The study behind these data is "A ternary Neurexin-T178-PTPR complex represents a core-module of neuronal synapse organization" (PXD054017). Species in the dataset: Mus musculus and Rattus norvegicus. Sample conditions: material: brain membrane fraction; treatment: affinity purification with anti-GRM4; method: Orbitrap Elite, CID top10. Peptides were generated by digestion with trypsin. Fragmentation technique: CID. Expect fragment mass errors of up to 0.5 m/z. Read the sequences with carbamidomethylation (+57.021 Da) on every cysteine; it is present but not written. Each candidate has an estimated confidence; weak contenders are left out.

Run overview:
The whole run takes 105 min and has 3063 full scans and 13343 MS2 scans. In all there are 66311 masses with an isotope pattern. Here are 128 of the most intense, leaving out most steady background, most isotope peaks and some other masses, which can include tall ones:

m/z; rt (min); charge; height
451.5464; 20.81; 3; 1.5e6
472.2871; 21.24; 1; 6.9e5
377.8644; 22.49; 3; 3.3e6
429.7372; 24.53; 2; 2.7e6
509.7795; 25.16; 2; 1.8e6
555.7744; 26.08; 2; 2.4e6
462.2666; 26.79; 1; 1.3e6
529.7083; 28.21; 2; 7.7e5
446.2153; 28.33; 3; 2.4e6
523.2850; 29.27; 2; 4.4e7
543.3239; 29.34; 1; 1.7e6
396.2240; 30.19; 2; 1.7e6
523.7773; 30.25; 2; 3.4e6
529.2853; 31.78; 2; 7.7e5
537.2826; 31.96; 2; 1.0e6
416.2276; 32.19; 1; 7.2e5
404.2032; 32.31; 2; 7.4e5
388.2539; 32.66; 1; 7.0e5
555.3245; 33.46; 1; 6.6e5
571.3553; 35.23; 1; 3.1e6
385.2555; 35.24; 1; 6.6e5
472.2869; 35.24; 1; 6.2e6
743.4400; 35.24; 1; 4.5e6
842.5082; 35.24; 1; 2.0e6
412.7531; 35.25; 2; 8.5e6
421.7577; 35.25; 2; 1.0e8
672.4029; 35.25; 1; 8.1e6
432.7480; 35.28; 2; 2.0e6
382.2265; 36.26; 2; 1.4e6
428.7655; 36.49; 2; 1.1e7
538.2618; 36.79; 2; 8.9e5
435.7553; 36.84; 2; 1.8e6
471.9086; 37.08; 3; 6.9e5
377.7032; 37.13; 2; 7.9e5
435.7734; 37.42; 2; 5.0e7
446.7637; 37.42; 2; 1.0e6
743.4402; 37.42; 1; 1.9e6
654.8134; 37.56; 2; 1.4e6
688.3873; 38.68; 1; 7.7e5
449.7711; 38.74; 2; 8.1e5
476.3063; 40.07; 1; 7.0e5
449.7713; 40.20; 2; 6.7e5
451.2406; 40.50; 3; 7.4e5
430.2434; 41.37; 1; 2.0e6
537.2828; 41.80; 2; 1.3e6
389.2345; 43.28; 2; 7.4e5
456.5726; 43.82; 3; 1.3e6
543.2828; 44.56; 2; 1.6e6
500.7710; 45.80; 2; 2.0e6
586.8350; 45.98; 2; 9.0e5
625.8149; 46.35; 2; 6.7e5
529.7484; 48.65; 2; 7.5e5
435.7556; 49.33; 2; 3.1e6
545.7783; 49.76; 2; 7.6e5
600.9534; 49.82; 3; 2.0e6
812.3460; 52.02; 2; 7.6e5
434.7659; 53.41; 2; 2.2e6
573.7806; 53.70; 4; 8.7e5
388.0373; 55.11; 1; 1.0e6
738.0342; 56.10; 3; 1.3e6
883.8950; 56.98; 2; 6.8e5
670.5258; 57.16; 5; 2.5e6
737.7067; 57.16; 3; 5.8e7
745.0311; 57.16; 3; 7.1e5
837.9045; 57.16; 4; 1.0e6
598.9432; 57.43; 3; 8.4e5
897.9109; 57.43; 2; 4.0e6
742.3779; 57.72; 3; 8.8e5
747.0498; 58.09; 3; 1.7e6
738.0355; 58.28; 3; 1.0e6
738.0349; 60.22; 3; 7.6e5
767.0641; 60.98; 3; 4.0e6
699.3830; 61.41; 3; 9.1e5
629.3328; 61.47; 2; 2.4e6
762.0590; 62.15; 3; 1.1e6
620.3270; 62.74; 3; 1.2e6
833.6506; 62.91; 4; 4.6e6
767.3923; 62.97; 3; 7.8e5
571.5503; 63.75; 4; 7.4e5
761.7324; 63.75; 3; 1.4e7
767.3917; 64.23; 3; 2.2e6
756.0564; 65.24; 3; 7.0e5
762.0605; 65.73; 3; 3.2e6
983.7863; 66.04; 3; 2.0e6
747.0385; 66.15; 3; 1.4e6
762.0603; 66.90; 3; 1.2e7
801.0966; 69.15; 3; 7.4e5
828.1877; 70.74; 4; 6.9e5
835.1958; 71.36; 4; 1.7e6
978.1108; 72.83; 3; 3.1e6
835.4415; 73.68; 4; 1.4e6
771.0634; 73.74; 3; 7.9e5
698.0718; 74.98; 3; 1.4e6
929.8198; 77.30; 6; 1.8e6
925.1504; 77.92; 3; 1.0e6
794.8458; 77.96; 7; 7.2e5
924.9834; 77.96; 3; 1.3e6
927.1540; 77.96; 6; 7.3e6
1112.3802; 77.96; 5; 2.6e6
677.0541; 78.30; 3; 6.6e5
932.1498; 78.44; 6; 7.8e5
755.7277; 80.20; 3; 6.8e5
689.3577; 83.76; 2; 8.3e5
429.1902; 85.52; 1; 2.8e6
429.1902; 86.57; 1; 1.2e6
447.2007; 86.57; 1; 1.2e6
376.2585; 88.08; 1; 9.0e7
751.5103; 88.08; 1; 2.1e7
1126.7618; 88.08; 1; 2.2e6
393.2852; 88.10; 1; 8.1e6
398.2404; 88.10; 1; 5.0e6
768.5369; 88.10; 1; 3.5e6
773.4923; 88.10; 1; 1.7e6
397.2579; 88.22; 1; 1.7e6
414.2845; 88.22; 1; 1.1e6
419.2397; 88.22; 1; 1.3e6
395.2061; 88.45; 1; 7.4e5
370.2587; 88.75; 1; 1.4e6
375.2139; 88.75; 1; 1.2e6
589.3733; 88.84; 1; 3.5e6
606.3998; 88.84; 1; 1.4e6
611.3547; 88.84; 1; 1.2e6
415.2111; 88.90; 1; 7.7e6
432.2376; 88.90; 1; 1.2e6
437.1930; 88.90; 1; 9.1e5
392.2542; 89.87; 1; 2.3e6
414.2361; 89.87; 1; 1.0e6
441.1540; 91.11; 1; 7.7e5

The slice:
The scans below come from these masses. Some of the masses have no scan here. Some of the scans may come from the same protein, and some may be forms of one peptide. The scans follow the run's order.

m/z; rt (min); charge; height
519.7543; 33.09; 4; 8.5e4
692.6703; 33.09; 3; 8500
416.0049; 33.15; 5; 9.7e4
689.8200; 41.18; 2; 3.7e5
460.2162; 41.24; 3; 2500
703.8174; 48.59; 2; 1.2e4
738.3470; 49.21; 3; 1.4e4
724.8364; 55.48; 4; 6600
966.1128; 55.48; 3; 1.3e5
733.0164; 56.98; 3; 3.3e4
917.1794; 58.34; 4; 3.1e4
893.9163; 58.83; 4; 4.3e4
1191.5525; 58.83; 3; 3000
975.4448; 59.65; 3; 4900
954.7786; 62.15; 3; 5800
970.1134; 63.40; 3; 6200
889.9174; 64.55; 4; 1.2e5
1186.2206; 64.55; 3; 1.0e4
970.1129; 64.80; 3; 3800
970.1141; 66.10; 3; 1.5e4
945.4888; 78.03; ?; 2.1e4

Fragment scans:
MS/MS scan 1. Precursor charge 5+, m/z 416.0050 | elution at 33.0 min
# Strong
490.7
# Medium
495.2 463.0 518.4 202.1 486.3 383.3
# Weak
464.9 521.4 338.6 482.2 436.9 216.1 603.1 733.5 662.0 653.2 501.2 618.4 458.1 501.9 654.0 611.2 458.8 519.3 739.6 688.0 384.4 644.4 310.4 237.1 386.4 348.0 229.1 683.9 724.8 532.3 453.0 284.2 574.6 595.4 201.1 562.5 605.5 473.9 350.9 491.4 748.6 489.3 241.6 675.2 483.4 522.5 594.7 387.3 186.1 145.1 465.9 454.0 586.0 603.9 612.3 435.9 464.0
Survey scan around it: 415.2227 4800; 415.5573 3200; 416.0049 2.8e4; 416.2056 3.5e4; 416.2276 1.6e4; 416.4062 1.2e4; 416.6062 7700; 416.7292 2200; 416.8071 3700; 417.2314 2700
Assignment: VEYERHNLYTCEVVHK (confidence 0.99)
Protein: Ig kappa chain C region, A allele (P01836, Rattus norvegicus)
Assignments: 518.4 = y8^2, 383.3 = y3, 464.9 = b7^2, 521.4 = b8^2 or b4, 482.2 = y4, 436.9 = y7^2, 384.4 = y3 M+1, 229.1 = b2, 284.2 = y2, 201.1 = a2, 483.4 = y4 M+1

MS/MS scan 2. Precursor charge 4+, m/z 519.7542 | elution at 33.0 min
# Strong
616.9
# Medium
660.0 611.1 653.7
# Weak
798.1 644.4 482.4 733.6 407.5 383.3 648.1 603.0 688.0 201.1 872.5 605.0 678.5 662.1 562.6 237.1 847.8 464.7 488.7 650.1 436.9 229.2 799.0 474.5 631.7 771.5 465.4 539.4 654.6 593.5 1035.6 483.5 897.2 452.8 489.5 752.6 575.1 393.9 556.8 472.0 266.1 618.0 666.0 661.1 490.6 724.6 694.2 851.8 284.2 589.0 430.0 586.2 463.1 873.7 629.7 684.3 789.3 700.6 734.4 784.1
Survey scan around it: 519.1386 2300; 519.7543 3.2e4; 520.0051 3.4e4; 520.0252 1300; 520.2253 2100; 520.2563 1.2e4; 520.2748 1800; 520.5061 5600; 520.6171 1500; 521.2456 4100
Same neutral mass as scan 1, in a different charge state and at about the same time. The peaks in common include that scan's b2, y3 and y4.
Assignment: VEYERHNLYTCEVVHK (confidence 0.99)
Protein: Ig kappa chain C region, A allele (P01836, Rattus norvegicus)
Assignments: 616.9 = y14^3, 660.0 = y15^3, 653.7 = b10^2, 798.1 = b12^2, 644.4 = b10-H2O^2 or b15^3, 482.4 = y4, 733.6 = b11^2, 383.3 = y3, 603.0 = b9^2, 201.1 = a2, 872.5 = y7, 229.2 = b2, 771.5 = y6, 593.5 = y5-H2O, 1035.6 = y8, 483.5 = y4 M+1, 897.2 = b14^2, 873.7 = y7 M+1

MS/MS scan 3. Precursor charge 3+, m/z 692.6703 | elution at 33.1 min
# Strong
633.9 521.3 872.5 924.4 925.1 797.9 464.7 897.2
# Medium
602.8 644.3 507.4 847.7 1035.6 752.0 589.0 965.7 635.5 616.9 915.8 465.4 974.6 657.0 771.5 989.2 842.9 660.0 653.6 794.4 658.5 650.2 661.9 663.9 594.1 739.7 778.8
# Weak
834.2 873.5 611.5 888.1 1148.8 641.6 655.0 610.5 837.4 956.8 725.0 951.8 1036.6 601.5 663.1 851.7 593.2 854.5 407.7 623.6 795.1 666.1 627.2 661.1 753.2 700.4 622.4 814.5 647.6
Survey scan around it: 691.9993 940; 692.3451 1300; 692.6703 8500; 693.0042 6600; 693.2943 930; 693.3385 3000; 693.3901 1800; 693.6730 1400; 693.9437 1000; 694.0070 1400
Same neutral mass as scan 2, at another charge and at about the same time. Shared peaks include that scan's b9^2, b10^2, b12^2, b14^2, y6, y7 and y8.
Assignment: VEYERHNLYTCEVVHK (confidence 0.99)
Protein: Ig kappa chain C region, A allele (P01836, Rattus norvegicus)
Assignments: 521.3 = b4 or b8^2, 872.5 = y7, 924.4 = y14^2, 797.9 = b12^2, 897.2 = b14^2, 602.8 = b9^2, 644.3 = b15^3 or b10-H2O^2, 847.7 = b13^2, 1035.6 = y8, 965.7 = b15^2, 771.5 = y6, 989.2 = y15^2, 842.9 = y13^2, 653.6 = b10^2, 778.8 = y12^2, 873.5 = y7 M+1, 611.5 = y5, 888.1 = b14-H2O^2, 1148.8 = y9, 1036.6 = y8 M+1, 854.5 = y7-H2O, 407.7 = b6^2, 700.4 = y11^2, 814.5 = b6

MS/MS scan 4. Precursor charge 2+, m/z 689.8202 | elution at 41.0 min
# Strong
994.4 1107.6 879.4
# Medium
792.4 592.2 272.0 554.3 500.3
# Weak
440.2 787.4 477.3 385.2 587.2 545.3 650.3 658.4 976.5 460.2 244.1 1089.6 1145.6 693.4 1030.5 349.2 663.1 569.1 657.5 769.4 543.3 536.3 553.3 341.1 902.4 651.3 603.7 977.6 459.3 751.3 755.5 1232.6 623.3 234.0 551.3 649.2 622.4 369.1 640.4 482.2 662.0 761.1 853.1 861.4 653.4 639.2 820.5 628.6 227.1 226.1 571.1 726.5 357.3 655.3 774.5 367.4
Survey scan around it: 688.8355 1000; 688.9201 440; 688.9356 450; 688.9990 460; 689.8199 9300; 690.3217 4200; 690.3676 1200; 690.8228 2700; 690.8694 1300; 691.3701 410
Assignment: DGVLDSVTDQDSK (confidence 0.99)
Protein: Ig kappa chain C region, A allele (P01836, Rattus norvegicus)
Assignments: 994.4 = y9, 1107.6 = y10, 879.4 = y8, 792.4 = y7, 592.2 = y5, 272.0 = b3, 554.3 = y10^2, 500.3 = b5, 440.2 = y8^2, 787.4 = b8, 477.3 = y4, 385.2 = b4, 587.2 = b6, 545.3 = y10-H2O^2, 658.4 = a7, 976.5 = y9-H2O, 460.2 = y4-NH3, 244.1 = a3, 1089.6 = y10-H2O, 1145.6 = b11, 693.4 = y6, 1030.5 = b10, 349.2 = y3, 769.4 = b8-H2O, 902.4 = b9, 977.6 = y9-H2O M+1, 459.3 = y4-H2O, 1232.6 = b12, 234.0 = y2, 482.2 = b5-H2O, 861.4 = y8-H2O, 357.3 = a4, 774.5 = y7-H2O, 367.4 = b4-H2O

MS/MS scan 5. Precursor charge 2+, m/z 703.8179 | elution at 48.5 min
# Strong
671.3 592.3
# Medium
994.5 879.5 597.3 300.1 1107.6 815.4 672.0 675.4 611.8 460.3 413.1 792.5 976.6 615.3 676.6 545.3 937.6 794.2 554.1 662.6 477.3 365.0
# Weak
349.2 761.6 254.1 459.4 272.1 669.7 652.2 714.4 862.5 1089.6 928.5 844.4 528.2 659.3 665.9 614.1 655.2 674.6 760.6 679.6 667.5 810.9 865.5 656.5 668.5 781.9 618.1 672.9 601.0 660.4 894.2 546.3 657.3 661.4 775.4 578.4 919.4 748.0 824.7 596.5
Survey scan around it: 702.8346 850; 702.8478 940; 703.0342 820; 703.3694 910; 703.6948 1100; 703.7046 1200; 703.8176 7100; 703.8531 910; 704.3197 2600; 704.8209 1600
Relative to scan 4, this peptide measures about 28.00 Da heavier. The peaks in common include that scan's y3, y4, y5, y7, y8, y9 and y10. Moved by the same mass: scan 4's b3 to 300.1, b5 to 528.2, b6 to 615.3, b8 to 815.4.
Assignment: (+27.99)-DGVLDSVTDQDSK (confidence 0.90)
Protein: Ig kappa chain C region, A allele (P01836, Rattus norvegicus)
Assignments: 592.3 = y5, 994.5 = y9, 879.5 = y8, 597.3 = b6-H2O, 300.1 = b3, 1107.6 = y10, 815.4 = b8, 675.4 = y6-H2O, 460.3 = y4-NH3, 792.5 = y7, 615.3 = b6, 477.3 = y4, 349.2 = y3, 272.1 = a3, 714.4 = b7, 1089.6 = y10-H2O, 528.2 = b5, 775.4 = y7-NH3

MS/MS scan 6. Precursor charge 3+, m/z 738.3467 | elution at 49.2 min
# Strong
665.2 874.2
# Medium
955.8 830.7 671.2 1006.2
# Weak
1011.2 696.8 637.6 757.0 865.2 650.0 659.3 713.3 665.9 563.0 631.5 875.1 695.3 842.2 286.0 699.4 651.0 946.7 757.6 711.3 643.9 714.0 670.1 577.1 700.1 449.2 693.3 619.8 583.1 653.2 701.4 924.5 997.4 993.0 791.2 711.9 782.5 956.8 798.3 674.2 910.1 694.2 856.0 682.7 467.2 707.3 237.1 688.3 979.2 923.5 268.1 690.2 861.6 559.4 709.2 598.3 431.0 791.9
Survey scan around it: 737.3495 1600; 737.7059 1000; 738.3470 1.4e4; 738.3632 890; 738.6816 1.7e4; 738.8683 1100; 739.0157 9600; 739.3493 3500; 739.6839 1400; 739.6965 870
Assignment: DSTYSM(+15.99)SSTLSLTKVEYER (confidence 0.99)
Protein: Ig kappa chain C region, A allele (P01836, Rattus norvegicus)
Assignments: 665.2 = y17-H2O^3, 874.2 = y15^2 or b16^2, 955.8 = y16^2 or b17^2, 830.7 = y14^2, 671.2 = y17^3, 1006.2 = y17^2, 1011.2 = b18-H2O^2, 637.6 = y16^3, 757.0 = y13^2, 865.2 = b16-H2O^2 or y15-H2O^2, 563.0 = y9^2, 695.3 = y5, 670.1 = y11^2, 701.4 = b6, 924.5 = y7

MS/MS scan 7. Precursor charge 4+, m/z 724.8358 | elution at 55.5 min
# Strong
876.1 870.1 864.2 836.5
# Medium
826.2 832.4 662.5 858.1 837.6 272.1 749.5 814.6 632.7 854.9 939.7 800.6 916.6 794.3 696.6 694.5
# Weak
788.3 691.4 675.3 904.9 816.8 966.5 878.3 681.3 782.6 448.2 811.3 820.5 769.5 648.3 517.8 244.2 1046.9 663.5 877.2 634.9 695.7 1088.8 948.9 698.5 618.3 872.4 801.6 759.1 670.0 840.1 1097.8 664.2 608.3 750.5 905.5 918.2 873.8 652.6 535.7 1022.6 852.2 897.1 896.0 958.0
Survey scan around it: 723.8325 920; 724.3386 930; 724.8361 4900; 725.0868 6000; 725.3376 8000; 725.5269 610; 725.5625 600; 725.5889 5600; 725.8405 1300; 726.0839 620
Assignment: DGVLDSVTDQDSKDSTYSM(+15.99)SSTLSLTK (confidence 0.90)
Protein: Ig kappa chain C region, A allele (P01836, Rattus norvegicus)
Assignments: 876.1 = y24^3, 836.5 = y8, 832.4 = b16^2, 662.5 = y6, 837.6 = y8 M+1, 272.1 = b3, 749.5 = y7, 966.5 = y9-NH3, 448.2 = y4, 244.2 = a3, 663.5 = y6 M+1, 750.5 = y7 M+1

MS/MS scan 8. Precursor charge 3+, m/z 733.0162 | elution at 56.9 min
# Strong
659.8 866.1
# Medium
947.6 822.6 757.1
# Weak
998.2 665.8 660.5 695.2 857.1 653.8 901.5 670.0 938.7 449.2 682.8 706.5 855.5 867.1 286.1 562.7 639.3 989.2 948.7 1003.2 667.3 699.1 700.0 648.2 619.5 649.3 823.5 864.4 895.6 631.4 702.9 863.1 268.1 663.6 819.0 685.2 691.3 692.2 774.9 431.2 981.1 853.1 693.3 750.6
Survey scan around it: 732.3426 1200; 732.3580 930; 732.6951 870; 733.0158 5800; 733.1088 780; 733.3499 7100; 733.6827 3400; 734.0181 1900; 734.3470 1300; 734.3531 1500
Against scan 6, this peptide measures about 15.99 Da lighter. Recurring here: scan 6's y5, y11^2 and y13^2. Shifted by that mass, divided by the ion's charge: scan 6's y14^2 to 822.6, y17^2 to 998.2, y17^3 to 665.8.
Assignment: DSTYSMSSTLSLTKVEYER (confidence 0.99)
Protein: Ig kappa chain C region, A allele (P01836, Rattus norvegicus)
Assignments: 659.8 = y17-H2O^3, 866.1 = y15^2 or b16^2, 947.6 = y16^2 or b17^2, 822.6 = y14^2, 757.1 = y13^2, 998.2 = y17^2, 665.8 = y17^3, 695.2 = y5, 670.0 = y11^2

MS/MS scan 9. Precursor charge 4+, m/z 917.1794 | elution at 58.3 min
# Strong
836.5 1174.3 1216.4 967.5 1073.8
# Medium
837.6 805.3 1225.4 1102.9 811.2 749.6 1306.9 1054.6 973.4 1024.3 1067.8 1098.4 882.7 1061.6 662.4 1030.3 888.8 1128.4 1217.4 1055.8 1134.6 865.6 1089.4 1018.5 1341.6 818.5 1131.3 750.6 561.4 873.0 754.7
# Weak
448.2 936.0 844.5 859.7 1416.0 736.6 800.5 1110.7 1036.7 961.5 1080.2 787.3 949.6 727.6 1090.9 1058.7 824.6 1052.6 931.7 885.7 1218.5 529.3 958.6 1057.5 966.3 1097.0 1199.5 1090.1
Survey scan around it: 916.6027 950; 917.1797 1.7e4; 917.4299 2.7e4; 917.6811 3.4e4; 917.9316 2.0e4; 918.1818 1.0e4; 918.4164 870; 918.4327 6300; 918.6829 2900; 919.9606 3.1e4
Against scan 7, the neutral mass is about 769.37 Da heavier. The peaks in common include scan 7's y4, y6, y7 and y8.
Assignment: IDGSEQRDGVLDSVTDQDSKDSTYSMSSTLSLTK (confidence 0.99)
Protein: Ig kappa chain C region, A allele (P01836, Rattus norvegicus)
Assignments: 836.5 = y8, 1174.3 = b22^2 or b33^3, 967.5 = y9, 1073.8 = b20^2 or b30^3, 837.6 = y8 M+1, 1225.4 = b23^2, 749.6 = y7, 1306.9 = b24^2, 1054.6 = y10, 973.4 = b27^3, 1098.4 = y20^2, 662.4 = y6, 1055.8 = y10 M+1, 818.5 = y8-H2O, 1131.3 = b21^2, 750.6 = y7 M+1, 561.4 = y5, 448.2 = y4, 844.5 = b16^2, 1416.0 = b26^2, 736.6 = b14^2, 529.3 = b10^2, 958.6 = b9, 1057.5 = b10, 966.3 = b18^2, 1199.5 = y11-H2O

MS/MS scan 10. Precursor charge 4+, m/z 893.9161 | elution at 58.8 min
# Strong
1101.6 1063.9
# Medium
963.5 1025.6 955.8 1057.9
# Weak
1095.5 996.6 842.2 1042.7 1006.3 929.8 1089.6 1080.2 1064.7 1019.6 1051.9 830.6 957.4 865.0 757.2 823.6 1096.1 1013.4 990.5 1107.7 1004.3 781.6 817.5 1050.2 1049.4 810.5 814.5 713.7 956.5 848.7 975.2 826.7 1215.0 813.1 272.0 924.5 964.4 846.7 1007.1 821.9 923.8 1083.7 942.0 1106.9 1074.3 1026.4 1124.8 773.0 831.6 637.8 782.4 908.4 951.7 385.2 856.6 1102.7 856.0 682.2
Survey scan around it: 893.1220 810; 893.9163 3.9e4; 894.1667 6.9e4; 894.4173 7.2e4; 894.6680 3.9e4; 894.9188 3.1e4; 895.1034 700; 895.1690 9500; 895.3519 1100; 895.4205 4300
Against scan 6, this peptide measures about 1359.62 Da heavier. Shared peaks include that scan's y13^2, y14^2 and y17^2.
Assignment: DGVLDSVTDQDSKDSTYSM(+15.99)SSTLSLTKVEYER (confidence 0.99)
Protein: Ig kappa chain C region, A allele (P01836, Rattus norvegicus)
Assignments: 1101.6 = y29^3, 1063.9 = y28^3, 963.5 = y25^3, 1025.6 = y27^3, 955.8 = y16^2, 1057.9 = y28-NH3^3 or y28-H2O^3, 996.6 = y26^3, 1006.3 = y17^2, 929.8 = y24^3, 830.6 = y14^2, 757.2 = y13^2, 1013.4 = b10-NH3, 1049.4 = y18^2

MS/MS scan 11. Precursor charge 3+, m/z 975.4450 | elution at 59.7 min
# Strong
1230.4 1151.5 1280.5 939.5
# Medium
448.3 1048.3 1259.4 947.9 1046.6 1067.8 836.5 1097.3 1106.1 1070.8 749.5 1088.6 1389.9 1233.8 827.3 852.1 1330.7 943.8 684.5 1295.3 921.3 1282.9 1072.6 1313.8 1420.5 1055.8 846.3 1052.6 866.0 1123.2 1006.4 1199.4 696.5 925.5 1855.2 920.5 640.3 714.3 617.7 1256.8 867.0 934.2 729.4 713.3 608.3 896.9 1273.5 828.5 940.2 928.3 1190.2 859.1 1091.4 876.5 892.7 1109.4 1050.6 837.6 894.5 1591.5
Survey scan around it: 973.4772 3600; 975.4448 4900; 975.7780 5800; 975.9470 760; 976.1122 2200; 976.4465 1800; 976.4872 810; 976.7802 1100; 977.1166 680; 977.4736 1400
Assignment: (+27.99)-DGVLDSVTDQDSKDSTYSM(+15.99)SSTLSLTK (confidence 0.30); DGVLDS(+27.99)VTDQDSKDSTYSM(+15.99)SSTLSLTK (confidence 0.25)
Protein: Ig kappa chain C region, A allele (P01836, Rattus norvegicus), if the peptide is right
Assignments, taking the likeliest candidate: 1230.4 = b23-H2O^2, 448.3 = y4, 1046.6 = y19-H2O^2, 836.5 = y8, 1106.1 = y20^2, 1070.8 = y10, 749.5 = y7, 1088.6 = b20^2, 1389.9 = b26^2, 1233.8 = y11, 1282.9 = b24^2, 1055.8 = y19^2, 846.3 = b16^2, 1052.6 = y10-H2O, 1123.2 = b21-H2O^2, 1199.4 = y22^2, 696.5 = b7-H2O, 714.3 = b7, 1256.8 = y23^2, 934.2 = y17^2, 1190.2 = y22-H2O^2, 876.5 = y16^2, 837.6 = y8 M+1

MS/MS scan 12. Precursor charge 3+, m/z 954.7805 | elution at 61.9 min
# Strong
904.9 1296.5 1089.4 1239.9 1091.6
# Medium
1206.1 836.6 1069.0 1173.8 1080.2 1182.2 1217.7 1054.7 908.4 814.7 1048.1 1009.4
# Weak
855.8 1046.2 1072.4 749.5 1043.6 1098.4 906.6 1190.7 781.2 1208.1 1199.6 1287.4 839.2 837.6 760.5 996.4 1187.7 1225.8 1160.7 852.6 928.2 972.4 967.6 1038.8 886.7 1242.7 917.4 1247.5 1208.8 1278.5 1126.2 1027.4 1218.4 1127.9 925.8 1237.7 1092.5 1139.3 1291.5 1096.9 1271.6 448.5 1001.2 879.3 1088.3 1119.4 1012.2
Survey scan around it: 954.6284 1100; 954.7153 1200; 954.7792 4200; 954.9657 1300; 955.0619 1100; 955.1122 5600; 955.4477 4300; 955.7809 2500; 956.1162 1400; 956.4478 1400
Assignment: unassigned

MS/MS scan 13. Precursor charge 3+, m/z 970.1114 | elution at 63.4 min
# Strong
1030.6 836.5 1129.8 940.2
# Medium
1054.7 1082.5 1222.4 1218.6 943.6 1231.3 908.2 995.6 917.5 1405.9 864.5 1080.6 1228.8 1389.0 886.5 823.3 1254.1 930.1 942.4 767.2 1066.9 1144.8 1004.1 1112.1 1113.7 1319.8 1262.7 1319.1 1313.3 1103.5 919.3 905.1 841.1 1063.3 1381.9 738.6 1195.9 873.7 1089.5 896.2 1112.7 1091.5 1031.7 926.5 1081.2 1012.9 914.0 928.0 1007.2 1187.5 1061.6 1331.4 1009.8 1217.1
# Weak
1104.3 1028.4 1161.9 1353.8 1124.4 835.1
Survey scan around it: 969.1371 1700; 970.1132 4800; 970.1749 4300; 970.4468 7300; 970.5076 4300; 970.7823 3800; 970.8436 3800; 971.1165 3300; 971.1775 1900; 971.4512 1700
Assignment: DGVLDSVTDQDSKDSTYSMS(+27.99)STLSLTK (confidence 0.20); DGVLDSVTDQDSKDSTYSMSSTLS(+27.99)LTK (confidence 0.15); DGVLDSVTDQDSKDSTYSMSS(+27.99)TLSLTK (confidence 0.10); DGVLDSVTDQDSKDSTYS(+27.99)MSSTLSLTK (confidence 0.10)
Protein: Ig kappa chain C region, A allele (P01836, Rattus norvegicus), if the peptide is right
Assignments, taking the likeliest candidate: 1030.6 = b10, 940.2 = y17^2, 1082.5 = y10, 1231.3 = b23^2, 995.6 = y9, 864.5 = y8, 1080.6 = b20^2, 1004.1 = y18^2, 1112.1 = y20^2, 1262.7 = y23^2, 1319.1 = y24^2, 1381.9 = b26^2, 738.6 = b14^2, 1031.7 = b10 M+1, 914.0 = b17^2, 1061.6 = y19^2, 1331.4 = b25^2, 1161.9 = y21^2

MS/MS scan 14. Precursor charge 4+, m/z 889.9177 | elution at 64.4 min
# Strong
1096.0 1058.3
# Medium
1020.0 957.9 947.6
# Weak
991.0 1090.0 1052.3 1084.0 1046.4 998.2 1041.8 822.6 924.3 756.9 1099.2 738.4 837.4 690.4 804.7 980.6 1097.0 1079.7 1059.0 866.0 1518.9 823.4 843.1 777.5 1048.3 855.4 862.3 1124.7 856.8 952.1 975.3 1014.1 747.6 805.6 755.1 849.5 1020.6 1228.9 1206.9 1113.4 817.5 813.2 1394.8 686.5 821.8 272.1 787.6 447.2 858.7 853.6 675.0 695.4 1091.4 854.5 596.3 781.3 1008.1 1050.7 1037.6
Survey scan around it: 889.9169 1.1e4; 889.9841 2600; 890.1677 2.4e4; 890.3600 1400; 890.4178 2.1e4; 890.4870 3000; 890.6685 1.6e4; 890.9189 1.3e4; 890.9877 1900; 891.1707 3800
Relative to scan 10, this peptide measures about 15.99 Da lighter. Shared peaks include scan 10's y13^2. Moved by the same mass, divided by the ion's charge: that scan's y14^2 to 822.6, y16^2 to 947.6, y17^2 to 998.2, y18^2 to 1041.8, y26^3 to 991.0.
Assignment: DGVLDSVTDQDSKDSTYSMSSTLSLTKVEYER (confidence 0.99)
Protein: Ig kappa chain C region, A allele (P01836, Rattus norvegicus)
Assignments: 1096.0 = y29^3, 1058.3 = y28^3, 1020.0 = y27^3, 957.9 = b18^2 or y25^3, 947.6 = y16^2, 991.0 = y26^3, 1090.0 = y19-H2O^2 or y29-H2O^3, 1052.3 = y28-H2O^3, 998.2 = y17^2, 1041.8 = y18^2, 822.6 = y14^2, 756.9 = y13^2, 1099.2 = y19^2, 738.4 = b14^2, 866.0 = y15^2, 1124.7 = y9, 1206.9 = y21^2, 272.1 = b3

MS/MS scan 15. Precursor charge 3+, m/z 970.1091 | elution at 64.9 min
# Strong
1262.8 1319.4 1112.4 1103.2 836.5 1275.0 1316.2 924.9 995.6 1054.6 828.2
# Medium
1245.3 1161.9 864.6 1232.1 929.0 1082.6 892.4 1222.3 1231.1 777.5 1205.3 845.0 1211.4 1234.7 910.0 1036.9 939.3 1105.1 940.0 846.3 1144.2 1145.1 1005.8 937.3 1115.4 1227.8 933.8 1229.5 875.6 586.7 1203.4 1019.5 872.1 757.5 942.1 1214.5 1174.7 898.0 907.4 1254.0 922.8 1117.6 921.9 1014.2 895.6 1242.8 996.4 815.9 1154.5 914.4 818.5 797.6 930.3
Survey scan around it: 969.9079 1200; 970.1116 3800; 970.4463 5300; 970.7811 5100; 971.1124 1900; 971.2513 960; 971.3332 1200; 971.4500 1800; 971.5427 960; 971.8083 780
Assignment: DGVLDSVTDQDSKDSTYSMSS(+27.99)TLSLTK (confidence 0.25); DGVLDSVTDQDSKDSTYSMSST(+27.99)LSLTK (confidence 0.20); DGVLDSVTDQDSKDSTYSMSSTLS(+27.99)LTK (confidence 0.05); DGVLDSVTDQDSKDS(+27.99)TYSMSSTLSLTK (confidence 0.05)
Protein: Ig kappa chain C region, A allele (P01836, Rattus norvegicus), if the peptide is right
Assignments, taking the likeliest candidate: 1262.8 = y23^2, 1319.4 = y24^2, 1112.4 = y20^2, 1275.0 = b24^2, 995.6 = y9, 1161.9 = y21^2, 864.6 = y8, 1082.6 = y10, 1231.1 = b23^2, 777.5 = y7, 1205.3 = y22^2, 940.0 = y17^2, 1214.5 = b12-H2O, 1174.7 = b22^2, 1117.6 = a11, 1014.2 = b19-H2O^2, 996.4 = y9 M+1

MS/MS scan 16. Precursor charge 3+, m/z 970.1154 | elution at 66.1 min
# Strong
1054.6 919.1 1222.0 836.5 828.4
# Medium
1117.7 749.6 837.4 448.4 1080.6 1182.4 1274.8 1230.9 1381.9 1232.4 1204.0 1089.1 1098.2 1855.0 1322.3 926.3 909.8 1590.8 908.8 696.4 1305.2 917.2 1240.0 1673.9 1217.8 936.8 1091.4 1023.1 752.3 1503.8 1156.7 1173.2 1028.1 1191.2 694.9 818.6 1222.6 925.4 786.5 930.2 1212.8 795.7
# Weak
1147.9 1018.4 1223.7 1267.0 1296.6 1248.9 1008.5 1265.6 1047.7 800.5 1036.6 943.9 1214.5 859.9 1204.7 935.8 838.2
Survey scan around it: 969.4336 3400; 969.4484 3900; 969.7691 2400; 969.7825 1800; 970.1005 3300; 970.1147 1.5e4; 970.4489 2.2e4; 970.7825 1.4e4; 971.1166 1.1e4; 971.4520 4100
Assignment: (+27.99)-DGVLDSVTDQDSKDSTYSMSSTLSLTK (confidence 0.50); DGVLDS(+27.99)VTDQDSKDSTYSMSSTLSLTK (confidence 0.10)
Protein: Ig kappa chain C region, A allele (P01836, Rattus norvegicus), if the peptide is right
Assignments, taking the likeliest candidate: 1054.6 = y10, 919.1 = b17-H2O^2, 1222.0 = b23-H2O^2, 836.5 = y8, 749.6 = y7, 837.4 = y8 M+1, 448.4 = y4, 1080.6 = b20^2, 1182.4 = y22-H2O^2, 1274.8 = b24^2, 1230.9 = b23^2, 1381.9 = b26^2, 1089.1 = y20-H2O^2, 1098.2 = y20^2, 1855.0 = b17, 1322.3 = b25-H2O^2, 926.3 = y17^2, 1590.8 = b15, 696.4 = b7-H2O, 1305.2 = y24^2, 1673.9 = b16-H2O, 1217.8 = y11, 752.3 = b14^2 or y14-H2O^2, 1503.8 = b14, 1028.1 = b19-H2O^2, 1191.2 = y22^2, 818.6 = y8-H2O, 795.7 = b15^2, 1147.9 = y21^2, 1248.9 = y23^2, 1265.6 = b24-H2O^2, 1047.7 = y19^2, 1036.6 = y10-H2O

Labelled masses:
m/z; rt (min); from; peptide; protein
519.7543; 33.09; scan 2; VEYERHNLYTCEVVHK; Ig kappa chain C region, A allele (P01836)
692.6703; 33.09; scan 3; VEYERHNLYTCEVVHK; Ig kappa chain C region, A allele (P01836)
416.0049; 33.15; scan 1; VEYERHNLYTCEVVHK; Ig kappa chain C region, A allele (P01836)
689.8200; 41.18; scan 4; DGVLDSVTDQDSK; Ig kappa chain C region, A allele (P01836)
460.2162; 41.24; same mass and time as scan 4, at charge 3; DGVLDSVTDQDSK; Ig kappa chain C region, A allele (P01836)
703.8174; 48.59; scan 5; (+27.99)-DGVLDSVTDQDSK; Ig kappa chain C region, A allele (P01836)
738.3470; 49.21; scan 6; DSTYSM(+15.99)SSTLSLTKVEYER; Ig kappa chain C region, A allele (P01836)
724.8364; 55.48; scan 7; DGVLDSVTDQDSKDSTYSM(+15.99)SSTLSLTK; Ig kappa chain C region, A allele (P01836)
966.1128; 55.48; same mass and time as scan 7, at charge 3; DGVLDSVTDQDSKDSTYSM(+15.99)SSTLSLTK; Ig kappa chain C region, A allele (P01836)
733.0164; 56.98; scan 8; DSTYSMSSTLSLTKVEYER; Ig kappa chain C region, A allele (P01836)
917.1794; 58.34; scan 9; IDGSEQRDGVLDSVTDQDSKDSTYSMSSTLSLTK; Ig kappa chain C region, A allele (P01836)
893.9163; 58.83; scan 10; DGVLDSVTDQDSKDSTYSM(+15.99)SSTLSLTKVEYER; Ig kappa chain C region, A allele (P01836)
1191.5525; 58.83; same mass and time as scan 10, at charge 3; DGVLDSVTDQDSKDSTYSM(+15.99)SSTLSLTKVEYER; Ig kappa chain C region, A allele (P01836)
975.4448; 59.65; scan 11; (+27.99)-DGVLDSVTDQDSKDSTYSM(+15.99)SSTLSLTK (only a guess); Ig kappa chain C region, A allele (P01836), if the peptide is right
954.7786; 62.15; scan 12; no label; -
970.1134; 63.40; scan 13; DGVLDSVTDQDSKDSTYSMS(+27.99)STLSLTK (only a guess); Ig kappa chain C region, A allele (P01836), if the peptide is right
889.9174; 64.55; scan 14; DGVLDSVTDQDSKDSTYSMSSTLSLTKVEYER; Ig kappa chain C region, A allele (P01836)
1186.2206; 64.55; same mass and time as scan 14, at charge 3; DGVLDSVTDQDSKDSTYSMSSTLSLTKVEYER; Ig kappa chain C region, A allele (P01836)
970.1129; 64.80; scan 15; DGVLDSVTDQDSKDSTYSMSS(+27.99)TLSLTK (only a guess); Ig kappa chain C region, A allele (P01836), if the peptide is right
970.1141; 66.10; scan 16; (+27.99)-DGVLDSVTDQDSKDSTYSMSSTLSLTK (only a guess); Ig kappa chain C region, A allele (P01836), if the peptide is right
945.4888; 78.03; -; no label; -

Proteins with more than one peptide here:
- Scans 1, 2, 3, 4, 5, 6, 7, 8, 9, 10 and 14: 6 peptides of Ig kappa chain C region, A allele (P01836, Rattus norvegicus). These scans cover residues 42-91 of its 106 residues. Scans 11, 13, 15 and 16 may belong here too.